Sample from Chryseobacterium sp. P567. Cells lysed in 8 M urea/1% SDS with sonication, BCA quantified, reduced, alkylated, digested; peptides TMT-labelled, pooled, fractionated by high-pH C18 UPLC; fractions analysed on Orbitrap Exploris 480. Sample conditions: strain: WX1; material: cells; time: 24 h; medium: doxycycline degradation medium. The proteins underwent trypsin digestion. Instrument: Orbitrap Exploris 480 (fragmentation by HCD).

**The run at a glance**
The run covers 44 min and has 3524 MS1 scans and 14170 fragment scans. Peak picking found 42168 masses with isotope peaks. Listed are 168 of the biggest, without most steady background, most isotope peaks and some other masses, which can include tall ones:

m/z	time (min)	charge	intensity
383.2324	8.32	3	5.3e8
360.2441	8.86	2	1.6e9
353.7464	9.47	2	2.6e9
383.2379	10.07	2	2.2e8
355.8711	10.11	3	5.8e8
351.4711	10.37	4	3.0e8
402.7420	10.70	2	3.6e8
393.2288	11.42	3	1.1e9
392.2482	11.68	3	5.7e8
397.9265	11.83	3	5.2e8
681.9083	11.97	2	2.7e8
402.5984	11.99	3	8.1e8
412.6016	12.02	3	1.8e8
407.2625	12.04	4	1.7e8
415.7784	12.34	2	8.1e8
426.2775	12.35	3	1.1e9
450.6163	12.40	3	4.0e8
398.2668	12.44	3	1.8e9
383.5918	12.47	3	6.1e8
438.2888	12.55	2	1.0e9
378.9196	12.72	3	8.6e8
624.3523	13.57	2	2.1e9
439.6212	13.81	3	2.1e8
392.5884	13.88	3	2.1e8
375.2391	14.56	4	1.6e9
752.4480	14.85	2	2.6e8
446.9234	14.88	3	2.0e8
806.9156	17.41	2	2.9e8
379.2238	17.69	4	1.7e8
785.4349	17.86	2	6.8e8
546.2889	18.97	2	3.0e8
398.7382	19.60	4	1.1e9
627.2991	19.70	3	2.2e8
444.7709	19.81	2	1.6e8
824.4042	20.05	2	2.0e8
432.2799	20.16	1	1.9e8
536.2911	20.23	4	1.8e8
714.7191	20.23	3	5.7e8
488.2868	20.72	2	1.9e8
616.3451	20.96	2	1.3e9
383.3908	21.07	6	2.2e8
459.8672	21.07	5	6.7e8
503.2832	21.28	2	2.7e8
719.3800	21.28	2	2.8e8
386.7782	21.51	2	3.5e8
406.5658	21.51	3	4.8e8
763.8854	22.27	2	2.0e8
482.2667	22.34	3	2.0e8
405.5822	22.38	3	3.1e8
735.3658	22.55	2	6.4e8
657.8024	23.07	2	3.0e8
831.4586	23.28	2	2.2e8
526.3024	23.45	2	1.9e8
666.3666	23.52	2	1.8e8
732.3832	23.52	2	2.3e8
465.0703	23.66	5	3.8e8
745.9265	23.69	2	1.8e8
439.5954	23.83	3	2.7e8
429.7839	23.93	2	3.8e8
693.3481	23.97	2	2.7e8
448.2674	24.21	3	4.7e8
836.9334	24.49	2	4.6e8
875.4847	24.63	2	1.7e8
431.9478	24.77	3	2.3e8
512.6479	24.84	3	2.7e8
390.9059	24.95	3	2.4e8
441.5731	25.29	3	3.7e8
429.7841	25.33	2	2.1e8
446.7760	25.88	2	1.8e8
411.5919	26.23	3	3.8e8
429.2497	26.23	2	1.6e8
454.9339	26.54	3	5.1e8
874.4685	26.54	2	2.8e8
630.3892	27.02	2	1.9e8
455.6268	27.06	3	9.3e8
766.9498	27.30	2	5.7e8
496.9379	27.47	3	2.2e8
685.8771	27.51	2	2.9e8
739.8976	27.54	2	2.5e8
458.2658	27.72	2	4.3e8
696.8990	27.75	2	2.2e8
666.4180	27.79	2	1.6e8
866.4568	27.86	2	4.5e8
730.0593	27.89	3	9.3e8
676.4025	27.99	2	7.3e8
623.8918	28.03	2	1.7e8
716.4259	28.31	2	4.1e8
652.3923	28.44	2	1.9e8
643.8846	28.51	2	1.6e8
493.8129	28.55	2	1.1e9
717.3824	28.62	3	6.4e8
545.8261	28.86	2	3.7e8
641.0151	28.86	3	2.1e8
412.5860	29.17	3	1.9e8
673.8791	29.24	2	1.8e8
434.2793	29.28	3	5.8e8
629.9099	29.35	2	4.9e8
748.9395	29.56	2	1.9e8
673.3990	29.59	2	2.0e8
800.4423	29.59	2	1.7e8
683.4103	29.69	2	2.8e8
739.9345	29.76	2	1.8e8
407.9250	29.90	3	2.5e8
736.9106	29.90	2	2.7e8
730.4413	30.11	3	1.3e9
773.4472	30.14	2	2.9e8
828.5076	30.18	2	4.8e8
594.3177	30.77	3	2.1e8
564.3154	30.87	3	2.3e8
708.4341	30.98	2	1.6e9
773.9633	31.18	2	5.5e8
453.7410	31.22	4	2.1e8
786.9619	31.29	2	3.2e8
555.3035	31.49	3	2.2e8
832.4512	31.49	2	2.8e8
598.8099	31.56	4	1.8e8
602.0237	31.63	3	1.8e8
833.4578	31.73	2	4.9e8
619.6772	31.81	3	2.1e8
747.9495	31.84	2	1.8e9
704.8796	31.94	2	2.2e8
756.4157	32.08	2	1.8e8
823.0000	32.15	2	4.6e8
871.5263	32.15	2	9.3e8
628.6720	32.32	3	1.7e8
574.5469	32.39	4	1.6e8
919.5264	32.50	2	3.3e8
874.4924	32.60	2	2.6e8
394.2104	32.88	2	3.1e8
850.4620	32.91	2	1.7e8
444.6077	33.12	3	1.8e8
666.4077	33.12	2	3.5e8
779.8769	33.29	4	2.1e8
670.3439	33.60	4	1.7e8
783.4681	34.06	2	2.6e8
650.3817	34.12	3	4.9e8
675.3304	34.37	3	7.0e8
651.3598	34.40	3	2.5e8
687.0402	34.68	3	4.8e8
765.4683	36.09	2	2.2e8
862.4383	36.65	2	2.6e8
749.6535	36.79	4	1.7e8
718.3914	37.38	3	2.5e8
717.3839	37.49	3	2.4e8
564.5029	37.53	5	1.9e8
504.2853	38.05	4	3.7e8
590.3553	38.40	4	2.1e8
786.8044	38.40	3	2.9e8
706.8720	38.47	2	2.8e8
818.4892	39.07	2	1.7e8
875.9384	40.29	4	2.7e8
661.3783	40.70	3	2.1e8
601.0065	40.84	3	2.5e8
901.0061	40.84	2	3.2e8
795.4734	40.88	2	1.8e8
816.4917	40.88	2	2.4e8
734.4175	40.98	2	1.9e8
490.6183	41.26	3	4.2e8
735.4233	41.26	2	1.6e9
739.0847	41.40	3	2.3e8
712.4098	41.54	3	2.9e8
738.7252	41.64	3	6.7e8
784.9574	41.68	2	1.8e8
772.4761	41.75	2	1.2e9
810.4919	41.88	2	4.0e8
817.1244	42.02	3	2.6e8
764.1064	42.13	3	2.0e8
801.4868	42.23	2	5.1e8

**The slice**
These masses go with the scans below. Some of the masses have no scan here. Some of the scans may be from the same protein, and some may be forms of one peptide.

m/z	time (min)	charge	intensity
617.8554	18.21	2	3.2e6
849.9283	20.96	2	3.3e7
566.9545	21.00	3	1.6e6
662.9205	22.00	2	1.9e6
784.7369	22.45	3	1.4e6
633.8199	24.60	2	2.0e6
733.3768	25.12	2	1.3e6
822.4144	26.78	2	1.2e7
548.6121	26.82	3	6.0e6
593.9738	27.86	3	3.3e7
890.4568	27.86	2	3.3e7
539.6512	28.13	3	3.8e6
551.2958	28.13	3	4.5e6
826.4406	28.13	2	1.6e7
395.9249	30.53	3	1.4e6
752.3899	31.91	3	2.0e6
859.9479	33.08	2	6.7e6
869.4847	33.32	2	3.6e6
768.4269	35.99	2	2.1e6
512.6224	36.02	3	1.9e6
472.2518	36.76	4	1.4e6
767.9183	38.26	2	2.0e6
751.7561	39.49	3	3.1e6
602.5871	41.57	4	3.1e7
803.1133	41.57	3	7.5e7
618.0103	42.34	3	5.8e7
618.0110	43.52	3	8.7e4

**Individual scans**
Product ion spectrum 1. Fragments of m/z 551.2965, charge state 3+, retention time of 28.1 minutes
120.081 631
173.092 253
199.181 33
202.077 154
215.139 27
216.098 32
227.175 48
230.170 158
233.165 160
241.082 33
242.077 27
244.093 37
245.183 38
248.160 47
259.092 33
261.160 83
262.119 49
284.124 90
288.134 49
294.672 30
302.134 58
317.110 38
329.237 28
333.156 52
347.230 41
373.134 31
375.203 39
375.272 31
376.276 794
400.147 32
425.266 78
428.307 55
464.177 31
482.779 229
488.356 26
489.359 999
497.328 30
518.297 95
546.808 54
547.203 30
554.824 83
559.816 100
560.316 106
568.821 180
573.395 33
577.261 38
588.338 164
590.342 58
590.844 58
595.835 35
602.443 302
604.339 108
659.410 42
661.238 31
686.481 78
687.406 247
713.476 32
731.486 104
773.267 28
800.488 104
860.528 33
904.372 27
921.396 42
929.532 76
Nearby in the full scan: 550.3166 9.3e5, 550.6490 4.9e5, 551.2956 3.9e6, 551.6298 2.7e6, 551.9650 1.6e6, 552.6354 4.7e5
Annotated peaks:
- 120.081: imm. F
- 199.181: int(IL-28)
- 216.098: int(TN)
- 227.175: int(IL)
- 230.170: whole tag
- 233.165: a2
- 241.082: int(EE-18)
- 244.093: int(NE)
- 245.183: y2^2
- 259.092: int(EE)
- 261.160: b2
- 262.119: int(FN)
- 317.110: int(NSD)
- 373.134: int(NEE)
- 375.203: b3
- 376.276: y1
- 464.177: int(FNSD)
- 489.359: y2
- 577.261: b5
- 602.443: y3
- 713.476: y4-18
- 731.486: y4
- 860.528: y5
- 904.372: b8-17
- 921.396: b8
Potential peptides:
  IFNSDTNEEILK(+229.16) (secure)
From: TerD family protein (EU348_14690, A0A411DPR9, Chryseobacterium indologenes)

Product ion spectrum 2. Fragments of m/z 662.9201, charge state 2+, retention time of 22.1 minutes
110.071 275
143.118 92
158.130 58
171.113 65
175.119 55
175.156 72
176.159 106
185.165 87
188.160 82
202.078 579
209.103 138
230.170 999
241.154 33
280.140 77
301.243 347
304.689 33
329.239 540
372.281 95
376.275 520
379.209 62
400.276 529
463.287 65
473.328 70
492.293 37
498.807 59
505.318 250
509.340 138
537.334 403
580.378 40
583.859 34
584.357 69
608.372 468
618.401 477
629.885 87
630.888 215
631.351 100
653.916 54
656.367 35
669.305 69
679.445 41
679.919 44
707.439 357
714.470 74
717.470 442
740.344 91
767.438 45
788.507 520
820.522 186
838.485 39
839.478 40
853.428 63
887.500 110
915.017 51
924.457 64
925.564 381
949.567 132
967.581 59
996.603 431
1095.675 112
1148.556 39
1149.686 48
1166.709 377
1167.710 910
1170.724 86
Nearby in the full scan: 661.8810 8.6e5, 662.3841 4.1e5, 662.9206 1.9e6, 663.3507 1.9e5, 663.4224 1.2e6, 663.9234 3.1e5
Annotated peaks:
- 110.071: imm. H
- 143.118: int(AV-28)
- 171.113: int(AV)
- 209.103: int(AH)
- 230.170: whole tag
- 280.140: int(AHA)
- 301.243: a1
- 304.689: b4^2
- 329.239: b1
- 372.281: a2
- 376.275: y1
- 379.209: int(AHAV)
- 400.276: b2
- 463.287: y6^2
- 498.807: y7^2
- 505.318: y2
- 509.340: a3
- 537.334: b3
- 580.378: a4
- 608.372: b4
- 618.401: y3
- 653.916: p-18^2
- 679.445: a5
- 707.439: b5
- 717.470: y4
- 788.507: y5
- 820.522: b6
- 925.564: y6
- 949.567: b7
- 996.603: y7
Potential peptides:
  (+229.16)-VAHAVLEK(+229.16) (secure)
From: Hexitol phosphatase HxpB (hxpB, A0A411DSV5, Chryseobacterium indologenes)

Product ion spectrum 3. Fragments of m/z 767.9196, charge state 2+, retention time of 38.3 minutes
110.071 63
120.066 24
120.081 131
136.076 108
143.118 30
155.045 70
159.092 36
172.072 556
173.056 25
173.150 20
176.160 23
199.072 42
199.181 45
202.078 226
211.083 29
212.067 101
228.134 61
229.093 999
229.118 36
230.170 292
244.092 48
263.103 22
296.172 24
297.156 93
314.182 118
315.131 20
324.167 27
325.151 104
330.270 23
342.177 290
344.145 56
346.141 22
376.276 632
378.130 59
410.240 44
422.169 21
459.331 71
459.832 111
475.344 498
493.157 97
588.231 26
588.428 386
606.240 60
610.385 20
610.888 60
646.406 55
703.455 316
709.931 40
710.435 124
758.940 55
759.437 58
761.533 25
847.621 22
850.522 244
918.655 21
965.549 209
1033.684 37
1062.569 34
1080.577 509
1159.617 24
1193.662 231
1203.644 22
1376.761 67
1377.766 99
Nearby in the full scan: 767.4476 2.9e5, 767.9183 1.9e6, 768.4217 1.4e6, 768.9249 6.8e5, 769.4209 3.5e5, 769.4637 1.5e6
Annotated peaks:
- 120.081: imm. F
- 155.045: b2-17
- 172.072: b2
- 211.083: b3-18
- 212.067: b3-17
- 228.134: int(GGL)
- 229.093: b3
- 229.118: int(ID)
- 230.170: whole tag
- 263.103: int(DF)
- 314.182: a4
- 324.167: b4-18
- 325.151: b4-17
- 342.177: b4
- 344.145: int(IDD)
- 376.276: y1
- 378.130: int(DDF)
- 475.344: y2
- 493.157: int(DDFD)
- 588.428: y3
- 703.455: y4
- 850.522: y5
- 965.549: y6
- 1062.569: y7-18
- 1080.577: y7
- 1193.662: y8
Potential peptides:
  NGGLIDDFDIVK(+229.16) (secure)
From: L-2-hydroxyglutarate oxidase (EG352_10410, A0AAD1DUT1, Chryseobacterium indologenes)

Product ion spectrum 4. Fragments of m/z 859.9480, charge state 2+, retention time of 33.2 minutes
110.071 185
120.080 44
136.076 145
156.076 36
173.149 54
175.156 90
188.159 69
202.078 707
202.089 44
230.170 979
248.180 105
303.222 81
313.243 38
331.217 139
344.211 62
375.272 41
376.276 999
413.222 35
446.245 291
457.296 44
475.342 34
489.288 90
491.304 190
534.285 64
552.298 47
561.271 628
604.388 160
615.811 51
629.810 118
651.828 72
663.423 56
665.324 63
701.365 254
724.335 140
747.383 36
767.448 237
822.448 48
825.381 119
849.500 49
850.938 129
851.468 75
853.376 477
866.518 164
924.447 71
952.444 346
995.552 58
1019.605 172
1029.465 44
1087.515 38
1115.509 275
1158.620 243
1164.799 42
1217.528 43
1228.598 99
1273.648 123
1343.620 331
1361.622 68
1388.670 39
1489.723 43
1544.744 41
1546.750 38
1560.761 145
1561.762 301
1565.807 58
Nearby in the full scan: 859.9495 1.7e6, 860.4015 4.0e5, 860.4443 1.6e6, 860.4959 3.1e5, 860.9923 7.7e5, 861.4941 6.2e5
Annotated peaks:
- 136.076: imm. Y
- 230.170: whole tag
- 303.222: a1
- 331.217: b1
- 376.276: y1
- 446.245: b2
- 491.304: y2
- 561.271: b3
- 604.388: y3
- 724.335: b4
- 767.448: y4
- 825.381: a5
- 849.500: y5-17
- 850.938: p-18^2
- 853.376: b5
- 866.518: y5
- 924.447: a6
- 952.444: b6
- 995.552: y6
- 1087.515: a7
- 1115.509: b7
- 1158.620: y7
- 1228.598: b8
- 1273.648: y8
- 1343.620: b9
- 1388.670: y9
Potential peptides:
  (+229.16)-TDDYEVYLDK(+229.16) (secure)
From: Alkaline phosphatase family protein (EU348_02420, A0A411DI81, Chryseobacterium indologenes)

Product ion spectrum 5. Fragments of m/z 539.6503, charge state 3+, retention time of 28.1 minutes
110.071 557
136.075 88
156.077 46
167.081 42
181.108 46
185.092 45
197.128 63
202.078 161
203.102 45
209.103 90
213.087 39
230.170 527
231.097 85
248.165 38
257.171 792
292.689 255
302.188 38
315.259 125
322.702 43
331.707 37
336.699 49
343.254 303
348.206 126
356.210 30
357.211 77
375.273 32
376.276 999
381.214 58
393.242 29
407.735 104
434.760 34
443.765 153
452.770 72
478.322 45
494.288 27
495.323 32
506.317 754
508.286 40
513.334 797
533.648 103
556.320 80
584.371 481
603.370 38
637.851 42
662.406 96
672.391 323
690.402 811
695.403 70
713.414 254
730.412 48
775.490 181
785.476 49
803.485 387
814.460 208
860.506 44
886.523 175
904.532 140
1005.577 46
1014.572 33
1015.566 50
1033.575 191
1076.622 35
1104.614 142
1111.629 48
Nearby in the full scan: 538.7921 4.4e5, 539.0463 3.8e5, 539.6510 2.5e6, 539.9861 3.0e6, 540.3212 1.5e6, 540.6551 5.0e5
Annotated peaks:
- 110.071: imm. H
- 136.075: imm. Y
- 167.081: int(PS-18)
- 181.108: int(AH-28)
- 185.092: int(PS)
- 203.102: int(TE-28)
- 209.103: int(AH)
- 213.087: int(TE-18)
- 230.170: whole tag
- 231.097: int(TE)
- 257.171: y2^2
- 292.689: y3^2
- 315.259: a1
- 343.254: b1
- 348.206: y4-18^2
- 357.211: y4^2
- 376.276: y1
- 407.735: y5^2
- 478.322: a2
- 495.323: y2-18
- 506.317: b2
- 513.334: y2
- 533.648: p-18^3
- 556.320: y8^2
- 584.371: y3
- 603.370: b3
- 637.851: y9^2
- 662.406: a4
- 672.391: b4-18
- 690.402: b4
- 695.403: y4-18
- 713.414: y4
- 775.490: a5
- 785.476: b5-18
- 803.485: b5
- 814.460: y5
- 886.523: b6-18
- 904.532: b6
- 1005.577: a7
- 1014.572: y7
- 1015.566: b7-18
- 1033.575: b7
- 1076.622: a8
- 1104.614: b8
- 1111.629: y8
Potential peptides:
  (+229.16)-IYPSLTEAHK(+229.16) (secure)
From: Peptidylprolyl isomerase (EU348_16520, A0A411DQT4, Chryseobacterium indologenes)

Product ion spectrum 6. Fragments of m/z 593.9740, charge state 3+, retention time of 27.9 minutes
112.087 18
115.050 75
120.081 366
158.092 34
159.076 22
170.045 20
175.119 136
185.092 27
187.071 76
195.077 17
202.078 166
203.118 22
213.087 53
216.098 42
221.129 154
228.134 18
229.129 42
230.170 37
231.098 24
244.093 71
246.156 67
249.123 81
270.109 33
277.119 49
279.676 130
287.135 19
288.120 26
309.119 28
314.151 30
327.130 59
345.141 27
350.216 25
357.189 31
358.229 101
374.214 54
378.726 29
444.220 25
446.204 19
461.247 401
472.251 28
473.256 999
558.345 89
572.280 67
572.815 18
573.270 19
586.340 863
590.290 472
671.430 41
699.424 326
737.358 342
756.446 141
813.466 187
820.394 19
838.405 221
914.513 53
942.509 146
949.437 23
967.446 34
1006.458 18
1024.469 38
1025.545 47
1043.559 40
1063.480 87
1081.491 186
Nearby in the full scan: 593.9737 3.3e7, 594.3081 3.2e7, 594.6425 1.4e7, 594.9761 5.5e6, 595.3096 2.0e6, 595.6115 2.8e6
Annotated peaks:
- 112.087: imm. R-17
- 115.050: int(GG)
- 120.081: imm. F
- 158.092: y1-17
- 159.076: int(GE-28)
- 175.119: y1
- 187.071: int(GE)
- 213.087: int(ET-18)
- 216.098: int(SQ)
- 221.129: int(TF-28)
- 228.134: int(IGG)
- 229.129: y2-17
- 230.170: whole tag
- 231.098: int(ET)
- 244.093: int(GGE)
- 246.156: y2
- 249.123: int(TF)
- 270.109: int(GET-18)
- 277.119: int(FE)
- 287.135: y5-17^2
- 288.120: int(GET)
- 327.130: int(ESQ-18)
- 345.141: int(ESQ)
- 357.189: y3-17
- 358.229: b1
- 374.214: y3
- 444.220: y4-17
- 461.247: y4
- 473.256: b2
- 558.345: a3
- 572.280: y5-18
- 586.340: b3
- 590.290: y5
- 671.430: a4
- 699.424: b4
- 737.358: y6
- 756.446: b5
- 813.466: b6
- 820.394: y7-18
- 838.405: y7
- 914.513: a7
- 942.509: b7
- 949.437: y8-18
- 967.446: y8
- 1006.458: y9-18
- 1024.469: y9
- 1025.545: b8-18
- 1043.559: b8
- 1063.480: y10-18
- 1081.491: y10
Potential peptides:
  (+229.16)-QDIIGGETFESQAR (probable)
  (+229.16)-QDILGGETFESQAR (outside chance)
Leucine and isoleucine cannot be told apart here.
From: Peptidylprolyl isomerase (EU348_16520, A0A411DQT4, Chryseobacterium indologenes)

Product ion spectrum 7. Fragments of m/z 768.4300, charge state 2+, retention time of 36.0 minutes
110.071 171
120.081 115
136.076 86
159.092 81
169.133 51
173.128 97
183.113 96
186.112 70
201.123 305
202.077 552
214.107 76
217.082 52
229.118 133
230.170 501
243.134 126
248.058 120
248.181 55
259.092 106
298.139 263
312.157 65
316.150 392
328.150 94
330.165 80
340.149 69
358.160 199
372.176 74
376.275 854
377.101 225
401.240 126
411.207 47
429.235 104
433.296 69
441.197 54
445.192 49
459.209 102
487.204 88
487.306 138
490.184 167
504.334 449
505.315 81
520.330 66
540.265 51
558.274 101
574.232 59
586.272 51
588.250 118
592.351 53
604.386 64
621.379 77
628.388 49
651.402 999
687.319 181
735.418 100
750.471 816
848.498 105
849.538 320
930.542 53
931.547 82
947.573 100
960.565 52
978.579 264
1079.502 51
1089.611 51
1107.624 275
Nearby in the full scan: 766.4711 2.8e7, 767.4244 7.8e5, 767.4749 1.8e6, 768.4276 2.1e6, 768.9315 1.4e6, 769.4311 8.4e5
Annotated peaks:
- 120.081: imm. F
- 173.128: a2
- 183.113: b2-18
- 201.123: b2
- 217.082: int(TD)
- 229.118: int(DI)
- 230.170: whole tag
- 243.134: int(IE)
- 259.092: int(EE)
- 298.139: b3-18
- 312.157: int(TDI-18)
- 316.150: b3
- 330.165: int(TDI)
- 340.149: int(DIE-18)
- 358.160: int(DIE)
- 372.176: int(IEE)
- 376.275: y1
- 401.240: a4
- 429.235: b4
- 459.209: int(TDIE)
- 487.204: int(DIEE)
- 487.306: y2-17
- 504.334: y2
- 540.265: b5-18
- 558.274: b5
- 651.402: y3
- 687.319: b6
- 750.471: y4
- 849.538: y5
- 960.565: y6-18
- 978.579: y6
- 1089.611: y7-18
- 1107.624: y7
Potential peptides:
  VTDIEEVVFQK(+229.16) (secure)
From: TonB-dependent receptor (EU348_11260, A0A411DN59, Chryseobacterium indologenes)

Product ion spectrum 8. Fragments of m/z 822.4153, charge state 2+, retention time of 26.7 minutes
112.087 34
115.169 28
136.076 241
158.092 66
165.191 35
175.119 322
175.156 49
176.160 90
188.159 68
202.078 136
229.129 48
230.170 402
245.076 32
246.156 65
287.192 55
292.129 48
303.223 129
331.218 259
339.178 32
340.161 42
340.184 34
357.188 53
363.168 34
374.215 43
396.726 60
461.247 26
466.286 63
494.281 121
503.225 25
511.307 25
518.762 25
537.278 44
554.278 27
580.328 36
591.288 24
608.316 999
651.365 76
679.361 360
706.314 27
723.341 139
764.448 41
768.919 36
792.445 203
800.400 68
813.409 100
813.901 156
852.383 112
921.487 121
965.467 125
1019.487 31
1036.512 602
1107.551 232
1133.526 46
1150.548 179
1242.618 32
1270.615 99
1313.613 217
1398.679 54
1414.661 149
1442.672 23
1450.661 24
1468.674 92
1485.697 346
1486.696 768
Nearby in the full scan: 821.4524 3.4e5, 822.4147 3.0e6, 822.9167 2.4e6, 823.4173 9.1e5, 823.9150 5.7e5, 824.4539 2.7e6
Annotated peaks:
- 112.087: imm. R-17
- 136.076: imm. Y
- 158.092: y1-17
- 175.119: y1
- 229.129: y2-17
- 230.170: whole tag
- 245.076: int(EN(+0.98))
- 246.156: y2
- 292.129: int(YQ)
- 303.223: a1
- 331.218: b1
- 357.188: y3-17
- 363.168: int(AYQ)
- 374.215: y3
- 466.286: a2
- 494.281: b2
- 537.278: y4
- 580.328: a3
- 651.365: a4
- 679.361: b4
- 706.314: y6-17
- 723.341: y6
- 764.448: a5
- 792.445: b5
- 813.409: p-18^2
- 813.901: p-17^2
- 852.383: y7
- 921.487: b6
- 965.467: y8
- 1019.487: b7-17
- 1036.512: b7
- 1107.551: b8
- 1133.526: y10-17
- 1150.548: y10
- 1242.618: a9
- 1270.615: b9
- 1313.613: y11
- 1398.679: b10
Potential peptides:
  (+229.16)-TYNAIEN(+0.98)AYQAR (probable)
From: RNA ligase (ATP) (EU348_14590, A0A411DPP0, Chryseobacterium indologenes)

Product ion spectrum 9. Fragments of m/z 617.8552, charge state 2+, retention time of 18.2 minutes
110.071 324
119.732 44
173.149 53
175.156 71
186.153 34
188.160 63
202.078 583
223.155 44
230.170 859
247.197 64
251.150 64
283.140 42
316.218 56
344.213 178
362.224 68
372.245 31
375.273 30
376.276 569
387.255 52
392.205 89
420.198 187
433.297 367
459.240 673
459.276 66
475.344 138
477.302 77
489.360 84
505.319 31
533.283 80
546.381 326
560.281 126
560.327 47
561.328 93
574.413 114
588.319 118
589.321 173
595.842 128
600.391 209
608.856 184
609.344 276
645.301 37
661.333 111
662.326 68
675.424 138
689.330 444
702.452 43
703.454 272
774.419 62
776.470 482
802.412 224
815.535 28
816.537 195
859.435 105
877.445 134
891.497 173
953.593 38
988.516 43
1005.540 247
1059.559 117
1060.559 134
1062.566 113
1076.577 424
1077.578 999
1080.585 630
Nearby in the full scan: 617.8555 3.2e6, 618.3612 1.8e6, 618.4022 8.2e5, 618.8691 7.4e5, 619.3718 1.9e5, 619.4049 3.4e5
Annotated peaks:
- 230.170: whole tag
- 316.218: a1
- 344.213: b1
- 376.276: y1
- 433.297: y2
- 459.240: b2
- 546.381: y3
- 608.856: p-18^2
- 609.344: p-17^2
- 661.333: a4
- 675.424: y4
- 689.330: b4
- 774.419: a5
- 776.470: y5
- 802.412: b5
- 859.435: b6
- 891.497: y6
Potential peptides:
  (+229.16)-NDTELGK(+229.16) (probable)
From: Adenylate kinase (adk, A0A411DQV6, Chryseobacterium indologenes)

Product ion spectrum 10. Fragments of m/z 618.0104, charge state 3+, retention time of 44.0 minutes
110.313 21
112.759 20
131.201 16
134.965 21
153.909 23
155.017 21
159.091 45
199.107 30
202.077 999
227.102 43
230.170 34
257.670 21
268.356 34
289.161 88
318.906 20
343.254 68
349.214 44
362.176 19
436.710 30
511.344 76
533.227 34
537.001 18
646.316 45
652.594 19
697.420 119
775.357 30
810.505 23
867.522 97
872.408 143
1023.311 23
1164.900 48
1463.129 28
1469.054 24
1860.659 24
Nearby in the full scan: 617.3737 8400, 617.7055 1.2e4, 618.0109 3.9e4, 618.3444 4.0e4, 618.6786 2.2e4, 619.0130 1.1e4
Annotated peaks:
- 159.091: imm. W
- 230.170: whole tag
- 289.161: y2
- 343.254: b1
- 436.710: y7^2
- 511.344: b3
- 533.227: y4
- 646.316: y5
- 697.420: b4
- 775.357: y6
- 810.505: b5
- 867.522: b6
- 872.408: y7
Potential peptides:
  (+229.16)-IPAWLGLPELEN(+0.98)NR (probable)
From: RNA ligase (ATP) (EU348_14590, A0A411DPP0, Chryseobacterium indologenes)

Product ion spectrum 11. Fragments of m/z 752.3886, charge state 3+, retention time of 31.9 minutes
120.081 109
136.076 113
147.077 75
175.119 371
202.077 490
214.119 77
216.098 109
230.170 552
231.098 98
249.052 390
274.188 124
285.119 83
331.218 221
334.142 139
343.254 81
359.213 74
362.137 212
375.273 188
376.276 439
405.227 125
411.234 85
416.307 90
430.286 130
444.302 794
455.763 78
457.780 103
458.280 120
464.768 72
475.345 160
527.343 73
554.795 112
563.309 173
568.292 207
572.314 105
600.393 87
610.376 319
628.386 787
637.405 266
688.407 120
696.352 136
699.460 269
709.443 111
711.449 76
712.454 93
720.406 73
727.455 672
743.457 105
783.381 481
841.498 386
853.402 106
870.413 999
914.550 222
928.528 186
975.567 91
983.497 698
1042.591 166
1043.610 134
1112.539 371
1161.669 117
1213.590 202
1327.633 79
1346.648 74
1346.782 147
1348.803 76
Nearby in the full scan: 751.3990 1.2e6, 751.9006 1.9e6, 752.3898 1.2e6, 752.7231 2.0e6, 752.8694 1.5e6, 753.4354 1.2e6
Annotated peaks:
- 136.076: imm. Y
- 175.119: y1
- 214.119: int(VN)
- 216.098: int(NT)
- 230.170: whole tag
- 231.098: int(TE)
- 274.188: y2
- 331.218: b1
- 405.227: y3
- 416.307: a2
- 444.302: b2
- 568.292: y4
- 600.393: a4
- 610.376: b4-18
- 628.386: b4
- 696.352: y5
- 699.460: a5
- 709.443: b5-18
- 727.455: b5
- 783.381: y6
- 841.498: b6
- 870.413: y7
- 928.528: b7
- 983.497: y8
- 1112.539: y9
- 1213.590: y10
- 1327.633: y11
Potential peptides:
  (+229.16)-TLPSVNSNTELSSQYMVR (secure)
From: TonB-dependent receptor (EU348_11260, A0A411DN59, Chryseobacterium indologenes)

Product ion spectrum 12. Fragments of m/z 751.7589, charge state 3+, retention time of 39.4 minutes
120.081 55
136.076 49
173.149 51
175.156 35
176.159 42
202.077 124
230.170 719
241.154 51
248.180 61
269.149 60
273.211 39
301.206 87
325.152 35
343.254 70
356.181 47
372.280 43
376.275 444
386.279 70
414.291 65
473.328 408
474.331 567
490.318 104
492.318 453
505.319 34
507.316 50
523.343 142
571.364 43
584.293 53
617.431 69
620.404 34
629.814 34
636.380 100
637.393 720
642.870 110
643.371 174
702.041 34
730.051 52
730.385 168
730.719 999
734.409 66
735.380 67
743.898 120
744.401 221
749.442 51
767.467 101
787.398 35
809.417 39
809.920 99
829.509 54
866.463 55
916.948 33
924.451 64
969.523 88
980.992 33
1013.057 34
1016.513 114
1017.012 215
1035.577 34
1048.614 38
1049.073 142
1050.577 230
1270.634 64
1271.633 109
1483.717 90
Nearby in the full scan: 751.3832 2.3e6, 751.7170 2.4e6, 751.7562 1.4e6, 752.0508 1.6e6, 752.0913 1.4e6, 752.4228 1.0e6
Annotated peaks:
- 120.081: imm. F
- 230.170: whole tag
- 273.211: a1
- 301.206: b1
- 376.275: y1
- 386.279: b3^2
- 414.291: b2
- 492.318: b5^2
- 523.343: y2
- 642.870: b7^2
- 735.380: b9-17^2
- 743.898: b9^2
- 767.467: y4
- 809.417: b10^2
- 969.523: y6
- 1270.634: y8
Potential peptides:
  (+229.16)-AIK(+229.16)PDWDSDMLFK(+229.16) (secure)
From: TonB-dependent receptor (EU348_11260, A0A411DN59, Chryseobacterium indologenes)

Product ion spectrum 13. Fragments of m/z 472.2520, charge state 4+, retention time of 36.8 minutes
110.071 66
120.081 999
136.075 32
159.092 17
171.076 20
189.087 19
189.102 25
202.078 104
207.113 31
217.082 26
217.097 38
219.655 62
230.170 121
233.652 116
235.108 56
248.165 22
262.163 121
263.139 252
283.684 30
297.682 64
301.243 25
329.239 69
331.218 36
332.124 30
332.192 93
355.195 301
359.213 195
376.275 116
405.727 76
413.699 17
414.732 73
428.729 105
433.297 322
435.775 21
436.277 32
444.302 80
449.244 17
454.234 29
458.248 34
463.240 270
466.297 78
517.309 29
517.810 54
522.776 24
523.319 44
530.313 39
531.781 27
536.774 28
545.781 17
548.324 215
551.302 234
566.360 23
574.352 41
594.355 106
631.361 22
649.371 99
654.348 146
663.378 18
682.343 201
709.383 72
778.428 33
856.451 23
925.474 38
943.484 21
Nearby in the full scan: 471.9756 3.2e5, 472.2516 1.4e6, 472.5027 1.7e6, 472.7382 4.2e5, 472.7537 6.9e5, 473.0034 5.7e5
Annotated peaks:
- 110.071: imm. H
- 120.081: imm. F
- 189.087: int(TN(+0.98)-28)
- 207.113: int(FS-28)
- 217.082: int(TN(+0.98))
- 217.097: int(FS-18)
- 230.170: whole tag
- 233.652: b2^2
- 235.108: int(FS)
- 262.163: b3^2
- 297.682: b4^2
- 301.243: a1
- 329.239: b1
- 355.195: b5^2
- 376.275: y1
- 428.729: b6^2
- 433.297: y2
- 463.240: b7-18^2
- 466.297: b2
- 523.319: b3
- 530.313: y3-18
- 536.774: b8-18^2
- 545.781: b8^2
- 548.324: y3
- 566.360: a4
- 594.355: b4
- 631.361: y4-18
- 649.371: y4
- 682.343: y10^2
- 709.383: b5
- 778.428: y5-18
- 856.451: b6
- 925.474: b7-18
- 943.484: b7
Potential peptides:
  (+229.16)-VHGAN(+0.98)FSFFTN(+0.98)GK(+229.16) (secure)
From: a variant or close relative of RNA ligase (ATP) (EU348_14590, A0A411DPP0, Chryseobacterium indologenes)

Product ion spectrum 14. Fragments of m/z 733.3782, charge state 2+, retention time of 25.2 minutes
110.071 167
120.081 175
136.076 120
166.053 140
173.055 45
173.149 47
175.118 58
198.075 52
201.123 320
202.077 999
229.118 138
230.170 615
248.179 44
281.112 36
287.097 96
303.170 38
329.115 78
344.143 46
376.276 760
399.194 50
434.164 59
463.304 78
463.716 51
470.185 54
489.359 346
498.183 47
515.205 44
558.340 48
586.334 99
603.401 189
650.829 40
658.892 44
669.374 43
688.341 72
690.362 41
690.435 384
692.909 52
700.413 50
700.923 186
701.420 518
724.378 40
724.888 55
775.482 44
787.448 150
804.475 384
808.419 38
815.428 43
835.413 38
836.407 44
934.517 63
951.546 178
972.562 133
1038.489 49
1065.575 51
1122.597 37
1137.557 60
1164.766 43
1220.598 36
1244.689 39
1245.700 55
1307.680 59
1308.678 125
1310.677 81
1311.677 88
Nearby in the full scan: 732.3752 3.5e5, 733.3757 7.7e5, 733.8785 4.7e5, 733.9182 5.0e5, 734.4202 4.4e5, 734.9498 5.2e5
Annotated peaks:
- 120.081: imm. F
- 173.055: int(DG)
- 201.123: a2
- 229.118: b2
- 230.170: whole tag
- 287.097: int(DGN)
- 344.143: b3
- 376.276: y1
- 434.164: int(DGNF)
- 489.359: y2
- 498.183: b5-17
- 515.205: b5
- 603.401: y3
- 690.435: y4
- 724.378: p-18^2
- 787.448: y5-17
- 804.475: y5
- 934.517: y6-17
- 951.546: y6
- 1065.575: y7
- 1122.597: y8
- 1220.598: y9-17
Potential peptides:
  DLDGNFNSNIK(+229.16) (secure)
From: TonB-dependent receptor (EU348_11260, A0A411DN59, Chryseobacterium indologenes)

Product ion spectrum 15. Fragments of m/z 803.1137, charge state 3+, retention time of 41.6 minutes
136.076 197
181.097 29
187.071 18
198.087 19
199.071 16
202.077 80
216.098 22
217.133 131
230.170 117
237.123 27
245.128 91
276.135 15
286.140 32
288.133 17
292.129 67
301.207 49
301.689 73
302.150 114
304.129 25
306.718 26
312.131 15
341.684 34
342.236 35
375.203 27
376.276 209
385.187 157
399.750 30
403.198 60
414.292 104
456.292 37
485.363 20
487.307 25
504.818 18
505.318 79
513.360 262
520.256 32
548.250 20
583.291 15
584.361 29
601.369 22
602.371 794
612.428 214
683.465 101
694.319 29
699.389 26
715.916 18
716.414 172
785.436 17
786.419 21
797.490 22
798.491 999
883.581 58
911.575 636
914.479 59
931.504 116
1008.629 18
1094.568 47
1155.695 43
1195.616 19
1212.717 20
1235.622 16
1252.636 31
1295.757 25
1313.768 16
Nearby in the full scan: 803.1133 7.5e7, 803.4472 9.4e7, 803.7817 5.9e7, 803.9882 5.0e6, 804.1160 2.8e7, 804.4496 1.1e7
Annotated peaks:
- 136.076: imm. Y
- 187.071: int(AD)
- 198.087: int(QS-18)
- 216.098: int(QS)
- 217.133: int(PF-28)
- 230.170: whole tag
- 245.128: int(PF)
- 286.140: int(VAD)
- 292.129: int(YQ)
- 301.207: b1
- 301.689: y3^2
- 302.150: int(PFG)
- 376.276: y1
- 403.198: int(PFGT)
- 414.292: b2
- 485.363: a3
- 487.307: y2-18
- 505.318: y2
- 513.360: b3
- 584.361: y3-18
- 602.371: y3
- 612.428: b4
- 683.465: b5
- 694.319: int(PFGTYQ)
- 699.389: y4-17
- 716.414: y4
- 785.436: y5-18
- 786.419: y5-17
- 798.491: b6
- 883.581: a7
- 911.575: b7
- 914.479: y6-17
- 931.504: y6
- 1008.629: b8
- 1094.568: y7
- 1155.695: b9
- 1195.616: y8
- 1212.717: b10
- 1235.622: y9-17
- 1252.636: y9
- 1295.757: b11-18
- 1313.768: b11
Potential peptides:
  (+229.16)-ALVVADLPFGTYQSNPEK(+229.16) (secure)
From: 3-methyl-2-oxobutanoate hydroxymethyltransferase (panB, A0A411DP04, Chryseobacterium indologenes)

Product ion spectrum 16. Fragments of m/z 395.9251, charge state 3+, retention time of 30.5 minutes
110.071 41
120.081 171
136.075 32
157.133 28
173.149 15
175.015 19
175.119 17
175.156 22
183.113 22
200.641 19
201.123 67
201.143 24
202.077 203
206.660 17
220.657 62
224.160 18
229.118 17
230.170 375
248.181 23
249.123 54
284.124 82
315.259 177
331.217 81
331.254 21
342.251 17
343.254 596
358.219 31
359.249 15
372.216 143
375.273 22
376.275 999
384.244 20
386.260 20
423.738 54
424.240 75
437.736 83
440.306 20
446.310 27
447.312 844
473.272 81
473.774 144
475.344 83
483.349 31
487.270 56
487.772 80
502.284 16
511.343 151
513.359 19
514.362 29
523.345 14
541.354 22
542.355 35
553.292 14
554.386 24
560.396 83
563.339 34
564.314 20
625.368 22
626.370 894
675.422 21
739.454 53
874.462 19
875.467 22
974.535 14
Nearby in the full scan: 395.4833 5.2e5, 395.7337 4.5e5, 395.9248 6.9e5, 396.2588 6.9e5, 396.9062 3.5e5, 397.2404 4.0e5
Annotated peaks:
- 201.123: int(DL-28)
- 224.160: y2^2
- 229.118: int(DL)
- 230.170: whole tag
- 284.124: int(PAD)
- 315.259: a1
- 343.254: b1
- 359.249: y1-17
- 376.275: y1
- 440.306: b2
- 447.312: y2
- 483.349: a3
- 511.343: b3
- 560.396: y3
- 626.370: b4
- 675.422: y4
- 739.454: b5
Potential peptides:
  (+229.16)-IPADLAK(+229.16) (secure)
From: 3-methyl-2-oxobutanoate hydroxymethyltransferase (panB, A0A411DP04, Chryseobacterium indologenes)

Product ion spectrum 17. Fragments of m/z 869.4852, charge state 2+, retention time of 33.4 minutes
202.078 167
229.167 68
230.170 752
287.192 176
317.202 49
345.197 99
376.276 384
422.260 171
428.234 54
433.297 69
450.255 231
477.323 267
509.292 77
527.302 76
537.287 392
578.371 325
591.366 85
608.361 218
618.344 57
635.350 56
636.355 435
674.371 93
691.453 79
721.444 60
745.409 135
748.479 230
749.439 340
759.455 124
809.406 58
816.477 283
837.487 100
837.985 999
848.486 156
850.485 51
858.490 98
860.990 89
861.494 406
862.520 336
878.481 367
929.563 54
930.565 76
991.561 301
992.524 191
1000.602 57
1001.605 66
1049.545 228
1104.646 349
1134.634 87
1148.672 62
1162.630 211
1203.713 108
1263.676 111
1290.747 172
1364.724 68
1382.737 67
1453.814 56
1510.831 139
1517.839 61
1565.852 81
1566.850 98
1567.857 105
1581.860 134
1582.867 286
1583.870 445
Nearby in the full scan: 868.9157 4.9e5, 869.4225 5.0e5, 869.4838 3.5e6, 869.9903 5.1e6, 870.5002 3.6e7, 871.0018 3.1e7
Annotated peaks:
- 230.170: whole tag
- 317.202: a1
- 345.197: b1
- 376.276: y1
- 428.234: b2-64
- 433.297: y2
- 527.302: b3-64
- 591.366: y4
- 674.371: b4-64
- 745.409: b5-64
- 759.455: y6
- 809.406: b5
- 816.477: y7
- 837.487: p-64^2
- 858.490: b6-64
- 929.563: y8
- 1000.602: y9
- 1001.605: y9 iso1
Potential peptides:
  (+229.16)-DM(+15.99)VFAIGPAGTGK(+229.16) (probable)
From: PhoH-like protein (EG352_04370, A0A1Z3W0U7, Chryseobacterium indologenes)

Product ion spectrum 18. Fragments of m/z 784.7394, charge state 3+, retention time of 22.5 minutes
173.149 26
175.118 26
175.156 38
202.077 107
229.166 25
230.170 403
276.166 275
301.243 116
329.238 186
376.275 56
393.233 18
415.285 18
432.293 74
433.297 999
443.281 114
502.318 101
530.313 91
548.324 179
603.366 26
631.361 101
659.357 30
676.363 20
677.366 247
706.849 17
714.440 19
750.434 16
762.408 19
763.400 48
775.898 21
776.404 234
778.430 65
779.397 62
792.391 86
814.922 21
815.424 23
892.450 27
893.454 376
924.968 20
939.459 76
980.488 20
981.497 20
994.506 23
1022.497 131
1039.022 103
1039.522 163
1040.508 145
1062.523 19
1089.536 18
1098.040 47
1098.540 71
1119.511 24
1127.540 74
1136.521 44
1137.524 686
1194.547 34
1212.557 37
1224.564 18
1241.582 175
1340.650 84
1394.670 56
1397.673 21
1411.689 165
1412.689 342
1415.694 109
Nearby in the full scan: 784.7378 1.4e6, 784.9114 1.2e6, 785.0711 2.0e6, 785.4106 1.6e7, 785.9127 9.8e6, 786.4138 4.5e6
Annotated peaks:
- 175.118: y1
- 230.170: whole tag
- 276.166: y2
- 393.233: b1
- 814.922: b11^2
- 815.424: b11^2 iso1
- 924.968: b13^2
- 980.488: y16^2
- 1039.022: b15^2
- 1039.522: b15^2 iso1
- 1089.536: b16^2
Potential peptides:
  (+229.16)-YSGQNNSK(+229.16)GYAYGIDTR (favoured)
From: TonB-dependent receptor (EU348_11260, A0A411DN59, Chryseobacterium indologenes), if the peptide is right

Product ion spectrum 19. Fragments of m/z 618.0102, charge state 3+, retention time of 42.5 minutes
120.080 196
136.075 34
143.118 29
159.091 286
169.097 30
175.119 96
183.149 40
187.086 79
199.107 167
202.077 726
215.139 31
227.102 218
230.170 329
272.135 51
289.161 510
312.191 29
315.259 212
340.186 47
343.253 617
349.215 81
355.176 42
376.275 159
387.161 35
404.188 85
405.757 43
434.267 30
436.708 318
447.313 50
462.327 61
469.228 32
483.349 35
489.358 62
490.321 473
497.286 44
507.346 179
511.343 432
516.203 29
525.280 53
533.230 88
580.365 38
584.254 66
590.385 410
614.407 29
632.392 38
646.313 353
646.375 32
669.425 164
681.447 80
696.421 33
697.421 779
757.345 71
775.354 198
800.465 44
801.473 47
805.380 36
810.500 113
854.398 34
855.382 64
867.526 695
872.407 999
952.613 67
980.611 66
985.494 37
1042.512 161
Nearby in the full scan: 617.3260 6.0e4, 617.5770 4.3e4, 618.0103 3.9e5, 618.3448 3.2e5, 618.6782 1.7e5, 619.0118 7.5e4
Same precursor as scan 10. Shared peaks include that scan's b5, b6, y2, y4, y5, y6, y7 and y7^2.
Annotated peaks:
- 159.091: imm. W
- 169.097: int(PA)
- 175.119: y1
- 199.107: int(PE-28)
- 227.102: int(PE)
- 230.170: whole tag
- 272.135: y2-17
- 289.161: y2
- 315.259: a1
- 340.186: int(LPE)
- 343.253: b1
- 355.176: int(PAW)
- 387.161: y3-17
- 404.188: y3
- 436.708: y7^2
- 469.228: int(PELE)
- 483.349: a3
- 511.343: b3
- 516.203: y4-17
- 525.280: int(PAWLG)
- 533.230: y4
- 584.254: int(PELEN(+0.98))
- 646.313: y5
- 669.425: a4
- 697.421: b4
- 757.345: y6-18
- 775.354: y6
- 810.500: b5
- 854.398: y7-18
- 855.382: y7-17
- 867.526: b6
- 872.407: y7
- 952.613: a7
- 980.611: b7
- 985.494: y8
- 1042.512: y9
Potential peptides:
  (+229.16)-IPAWLGLPELEN(+0.98)NR (secure)
From: RNA ligase (ATP) (EU348_14590, A0A411DPP0, Chryseobacterium indologenes)

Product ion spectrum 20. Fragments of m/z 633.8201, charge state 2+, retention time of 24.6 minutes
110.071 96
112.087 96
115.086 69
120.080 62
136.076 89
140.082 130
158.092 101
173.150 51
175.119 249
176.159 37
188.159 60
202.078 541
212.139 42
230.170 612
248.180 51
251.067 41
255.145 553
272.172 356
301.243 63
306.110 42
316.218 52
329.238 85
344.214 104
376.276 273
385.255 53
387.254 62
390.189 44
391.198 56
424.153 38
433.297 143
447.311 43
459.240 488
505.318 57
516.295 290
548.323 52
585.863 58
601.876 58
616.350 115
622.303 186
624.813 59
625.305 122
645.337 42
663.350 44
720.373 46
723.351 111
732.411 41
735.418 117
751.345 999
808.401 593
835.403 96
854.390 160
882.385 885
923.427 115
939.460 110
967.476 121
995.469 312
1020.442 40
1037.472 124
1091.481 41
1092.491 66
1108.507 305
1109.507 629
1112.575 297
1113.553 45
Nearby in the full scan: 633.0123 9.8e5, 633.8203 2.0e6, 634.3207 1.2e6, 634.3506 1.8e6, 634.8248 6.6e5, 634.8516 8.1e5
Annotated peaks:
- 112.087: imm. R-17
- 136.076: imm. Y
- 158.092: y1-17
- 175.119: y1
- 230.170: whole tag
- 255.145: y2-17
- 272.172: y2
- 316.218: a1
- 344.214: b1
- 385.255: y3
- 424.153: int(YEM)
- 459.240: b2
- 516.295: y4
- 622.303: b3
- 624.813: p-18^2
- 625.305: p-17^2
- 645.337: y5
- 723.351: a4
- 751.345: b4
- 808.401: y6
- 854.390: a5
- 882.385: b5
- 923.427: y7
- 967.476: a6
- 995.469: b6
Potential peptides:
  (+229.16)-NDYEMIPR (secure)
From: TonB-dependent receptor (EU348_11260, A0A411DN59, Chryseobacterium indologenes)

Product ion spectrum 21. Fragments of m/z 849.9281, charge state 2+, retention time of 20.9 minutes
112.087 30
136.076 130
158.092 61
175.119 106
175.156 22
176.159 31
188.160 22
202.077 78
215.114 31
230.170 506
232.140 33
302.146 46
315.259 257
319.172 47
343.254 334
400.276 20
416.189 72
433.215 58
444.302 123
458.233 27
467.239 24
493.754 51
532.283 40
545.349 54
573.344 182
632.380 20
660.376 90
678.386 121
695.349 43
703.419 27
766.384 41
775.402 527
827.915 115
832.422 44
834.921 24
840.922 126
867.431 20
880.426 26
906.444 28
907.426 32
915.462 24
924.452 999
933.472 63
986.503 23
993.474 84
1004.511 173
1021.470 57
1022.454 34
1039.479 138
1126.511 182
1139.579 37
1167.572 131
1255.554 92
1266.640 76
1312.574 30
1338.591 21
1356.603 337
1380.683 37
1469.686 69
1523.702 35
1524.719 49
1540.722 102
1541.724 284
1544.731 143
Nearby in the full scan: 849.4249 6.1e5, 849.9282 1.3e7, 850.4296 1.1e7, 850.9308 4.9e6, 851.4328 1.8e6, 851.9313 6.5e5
Annotated peaks:
- 112.087: imm. R-17
- 136.076: imm. Y
- 158.092: y1-17
- 175.119: y1
- 215.114: y2-17
- 230.170: whole tag
- 232.140: y2
- 302.146: y3-17
- 315.259: a1
- 319.172: y3
- 343.254: b1
- 416.189: y4-17
- 433.215: y4
- 444.302: b2
- 532.283: y5
- 545.349: a3
- 573.344: b3
- 632.380: a4
- 660.376: b4
- 695.349: y6
- 766.384: y7
- 775.402: b5
- 832.422: b6
- 840.922: p-18^2
- 867.431: y8
- 906.444: y9-18
- 907.426: y9-17
- 915.462: b7-18
- 924.452: y9
- 933.472: b7
- 986.503: b8-18
- 1004.511: b8
- 1021.470: y10-18
- 1022.454: y10-17
- 1039.479: y10
- 1126.511: y11
- 1139.579: a9
- 1167.572: b9
- 1255.554: y12
- 1266.640: b10
- 1338.591: y13-18
- 1356.603: y13
- 1380.683: b11
Potential peptides:
  (+229.16)-ITESN(+0.98)GTAYVNSGR (secure)
From: MarR family transcriptional regulator (EG352_02820, A0AAD1DTH3, Chryseobacterium indologenes)

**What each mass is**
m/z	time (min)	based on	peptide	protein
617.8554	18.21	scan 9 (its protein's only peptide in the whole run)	(+229.16)-NDTELGK(+229.16)	adk (rests on one peptide)
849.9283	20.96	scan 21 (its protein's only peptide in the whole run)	(+229.16)-ITESN(+0.98)GTAYVNSGR	MarR family transcriptional regulator (A0AAD1DTH3) (rests on one peptide)
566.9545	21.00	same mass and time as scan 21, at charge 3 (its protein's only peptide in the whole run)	(+229.16)-ITESN(+0.98)GTAYVNSGR	MarR family transcriptional regulator (A0AAD1DTH3) (rests on one peptide)
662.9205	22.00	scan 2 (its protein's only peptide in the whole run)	(+229.16)-VAHAVLEK(+229.16)	hxpB (rests on one peptide)
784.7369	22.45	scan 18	(+229.16)-YSGQNNSK(+229.16)GYAYGIDTR (uncertain)	TonB-dependent receptor (A0A411DN59), if the peptide is right
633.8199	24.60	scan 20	(+229.16)-NDYEMIPR	TonB-dependent receptor (A0A411DN59)
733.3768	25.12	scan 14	DLDGNFNSNIK(+229.16)	TonB-dependent receptor (A0A411DN59)
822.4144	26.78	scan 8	(+229.16)-TYNAIEN(+0.98)AYQAR	RNA ligase (ATP) (A0A411DPP0)
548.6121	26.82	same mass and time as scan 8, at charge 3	(+229.16)-TYNAIEN(+0.98)AYQAR	RNA ligase (ATP) (A0A411DPP0)
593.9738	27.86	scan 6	(+229.16)-QDIIGGETFESQAR	Peptidylprolyl isomerase (A0A411DQT4)
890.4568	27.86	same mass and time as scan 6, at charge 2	(+229.16)-QDIIGGETFESQAR	Peptidylprolyl isomerase (A0A411DQT4)
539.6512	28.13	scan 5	(+229.16)-IYPSLTEAHK(+229.16)	Peptidylprolyl isomerase (A0A411DQT4)
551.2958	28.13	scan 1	IFNSDTNEEILK(+229.16)	TerD family protein (A0A411DPR9)
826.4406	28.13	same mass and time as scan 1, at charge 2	IFNSDTNEEILK(+229.16)	TerD family protein (A0A411DPR9)
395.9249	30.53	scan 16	(+229.16)-IPADLAK(+229.16)	panB
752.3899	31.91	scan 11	(+229.16)-TLPSVNSNTELSSQYMVR	TonB-dependent receptor (A0A411DN59)
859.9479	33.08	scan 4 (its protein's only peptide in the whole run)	(+229.16)-TDDYEVYLDK(+229.16)	Alkaline phosphatase family protein (A0A411DI81) (rests on one peptide)
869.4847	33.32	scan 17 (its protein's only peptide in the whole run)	(+229.16)-DM(+15.99)VFAIGPAGTGK(+229.16)	PhoH-like protein (A0A1Z3W0U7) (rests on one peptide)
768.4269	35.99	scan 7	VTDIEEVVFQK(+229.16)	TonB-dependent receptor (A0A411DN59)
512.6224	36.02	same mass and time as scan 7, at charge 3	VTDIEEVVFQK(+229.16)	TonB-dependent receptor (A0A411DN59)
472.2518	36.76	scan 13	(+229.16)-VHGAN(+0.98)FSFFTN(+0.98)GK(+229.16)	a variant or close relative of RNA ligase (ATP) (A0A411DPP0)
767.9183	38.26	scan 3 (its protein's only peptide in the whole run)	NGGLIDDFDIVK(+229.16)	L-2-hydroxyglutarate oxidase (A0AAD1DUT1) (rests on one peptide)
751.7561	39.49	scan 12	(+229.16)-AIK(+229.16)PDWDSDMLFK(+229.16)	TonB-dependent receptor (A0A411DN59)
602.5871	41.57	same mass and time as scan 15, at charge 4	(+229.16)-ALVVADLPFGTYQSNPEK(+229.16)	panB
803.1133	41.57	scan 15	(+229.16)-ALVVADLPFGTYQSNPEK(+229.16)	panB
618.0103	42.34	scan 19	(+229.16)-IPAWLGLPELEN(+0.98)NR	RNA ligase (ATP) (A0A411DPP0)
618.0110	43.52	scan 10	(+229.16)-IPAWLGLPELEN(+0.98)NR	RNA ligase (ATP) (A0A411DPP0)

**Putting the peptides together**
- Scans 5 and 6: 2 peptides of Peptidylprolyl isomerase (EU348_16520, A0A411DQT4, Chryseobacterium indologenes). These scans cover residues 187-196 and 208-221 of its 455 residues.
- Scans 7, 11, 12, 14 and 20: 5 peptides of TonB-dependent receptor (EU348_11260, A0A411DN59, Chryseobacterium indologenes). These scans cover residues 30-40, 75-92, 240-247, 468-480 and 497-507 of its 745 residues. Scan 18 may belong here too.
- Scans 8, 10, 13 and 19: 3 peptides of RNA ligase (ATP) (EU348_14590, A0A411DPP0, Chryseobacterium indologenes) or of its close relatives.
- Scans 15 and 16: 2 peptides of 3-methyl-2-oxobutanoate hydroxymethyltransferase (panB, A0A411DP04, Chryseobacterium indologenes). These scans cover residues 85-102 and 191-197 of its 271 residues.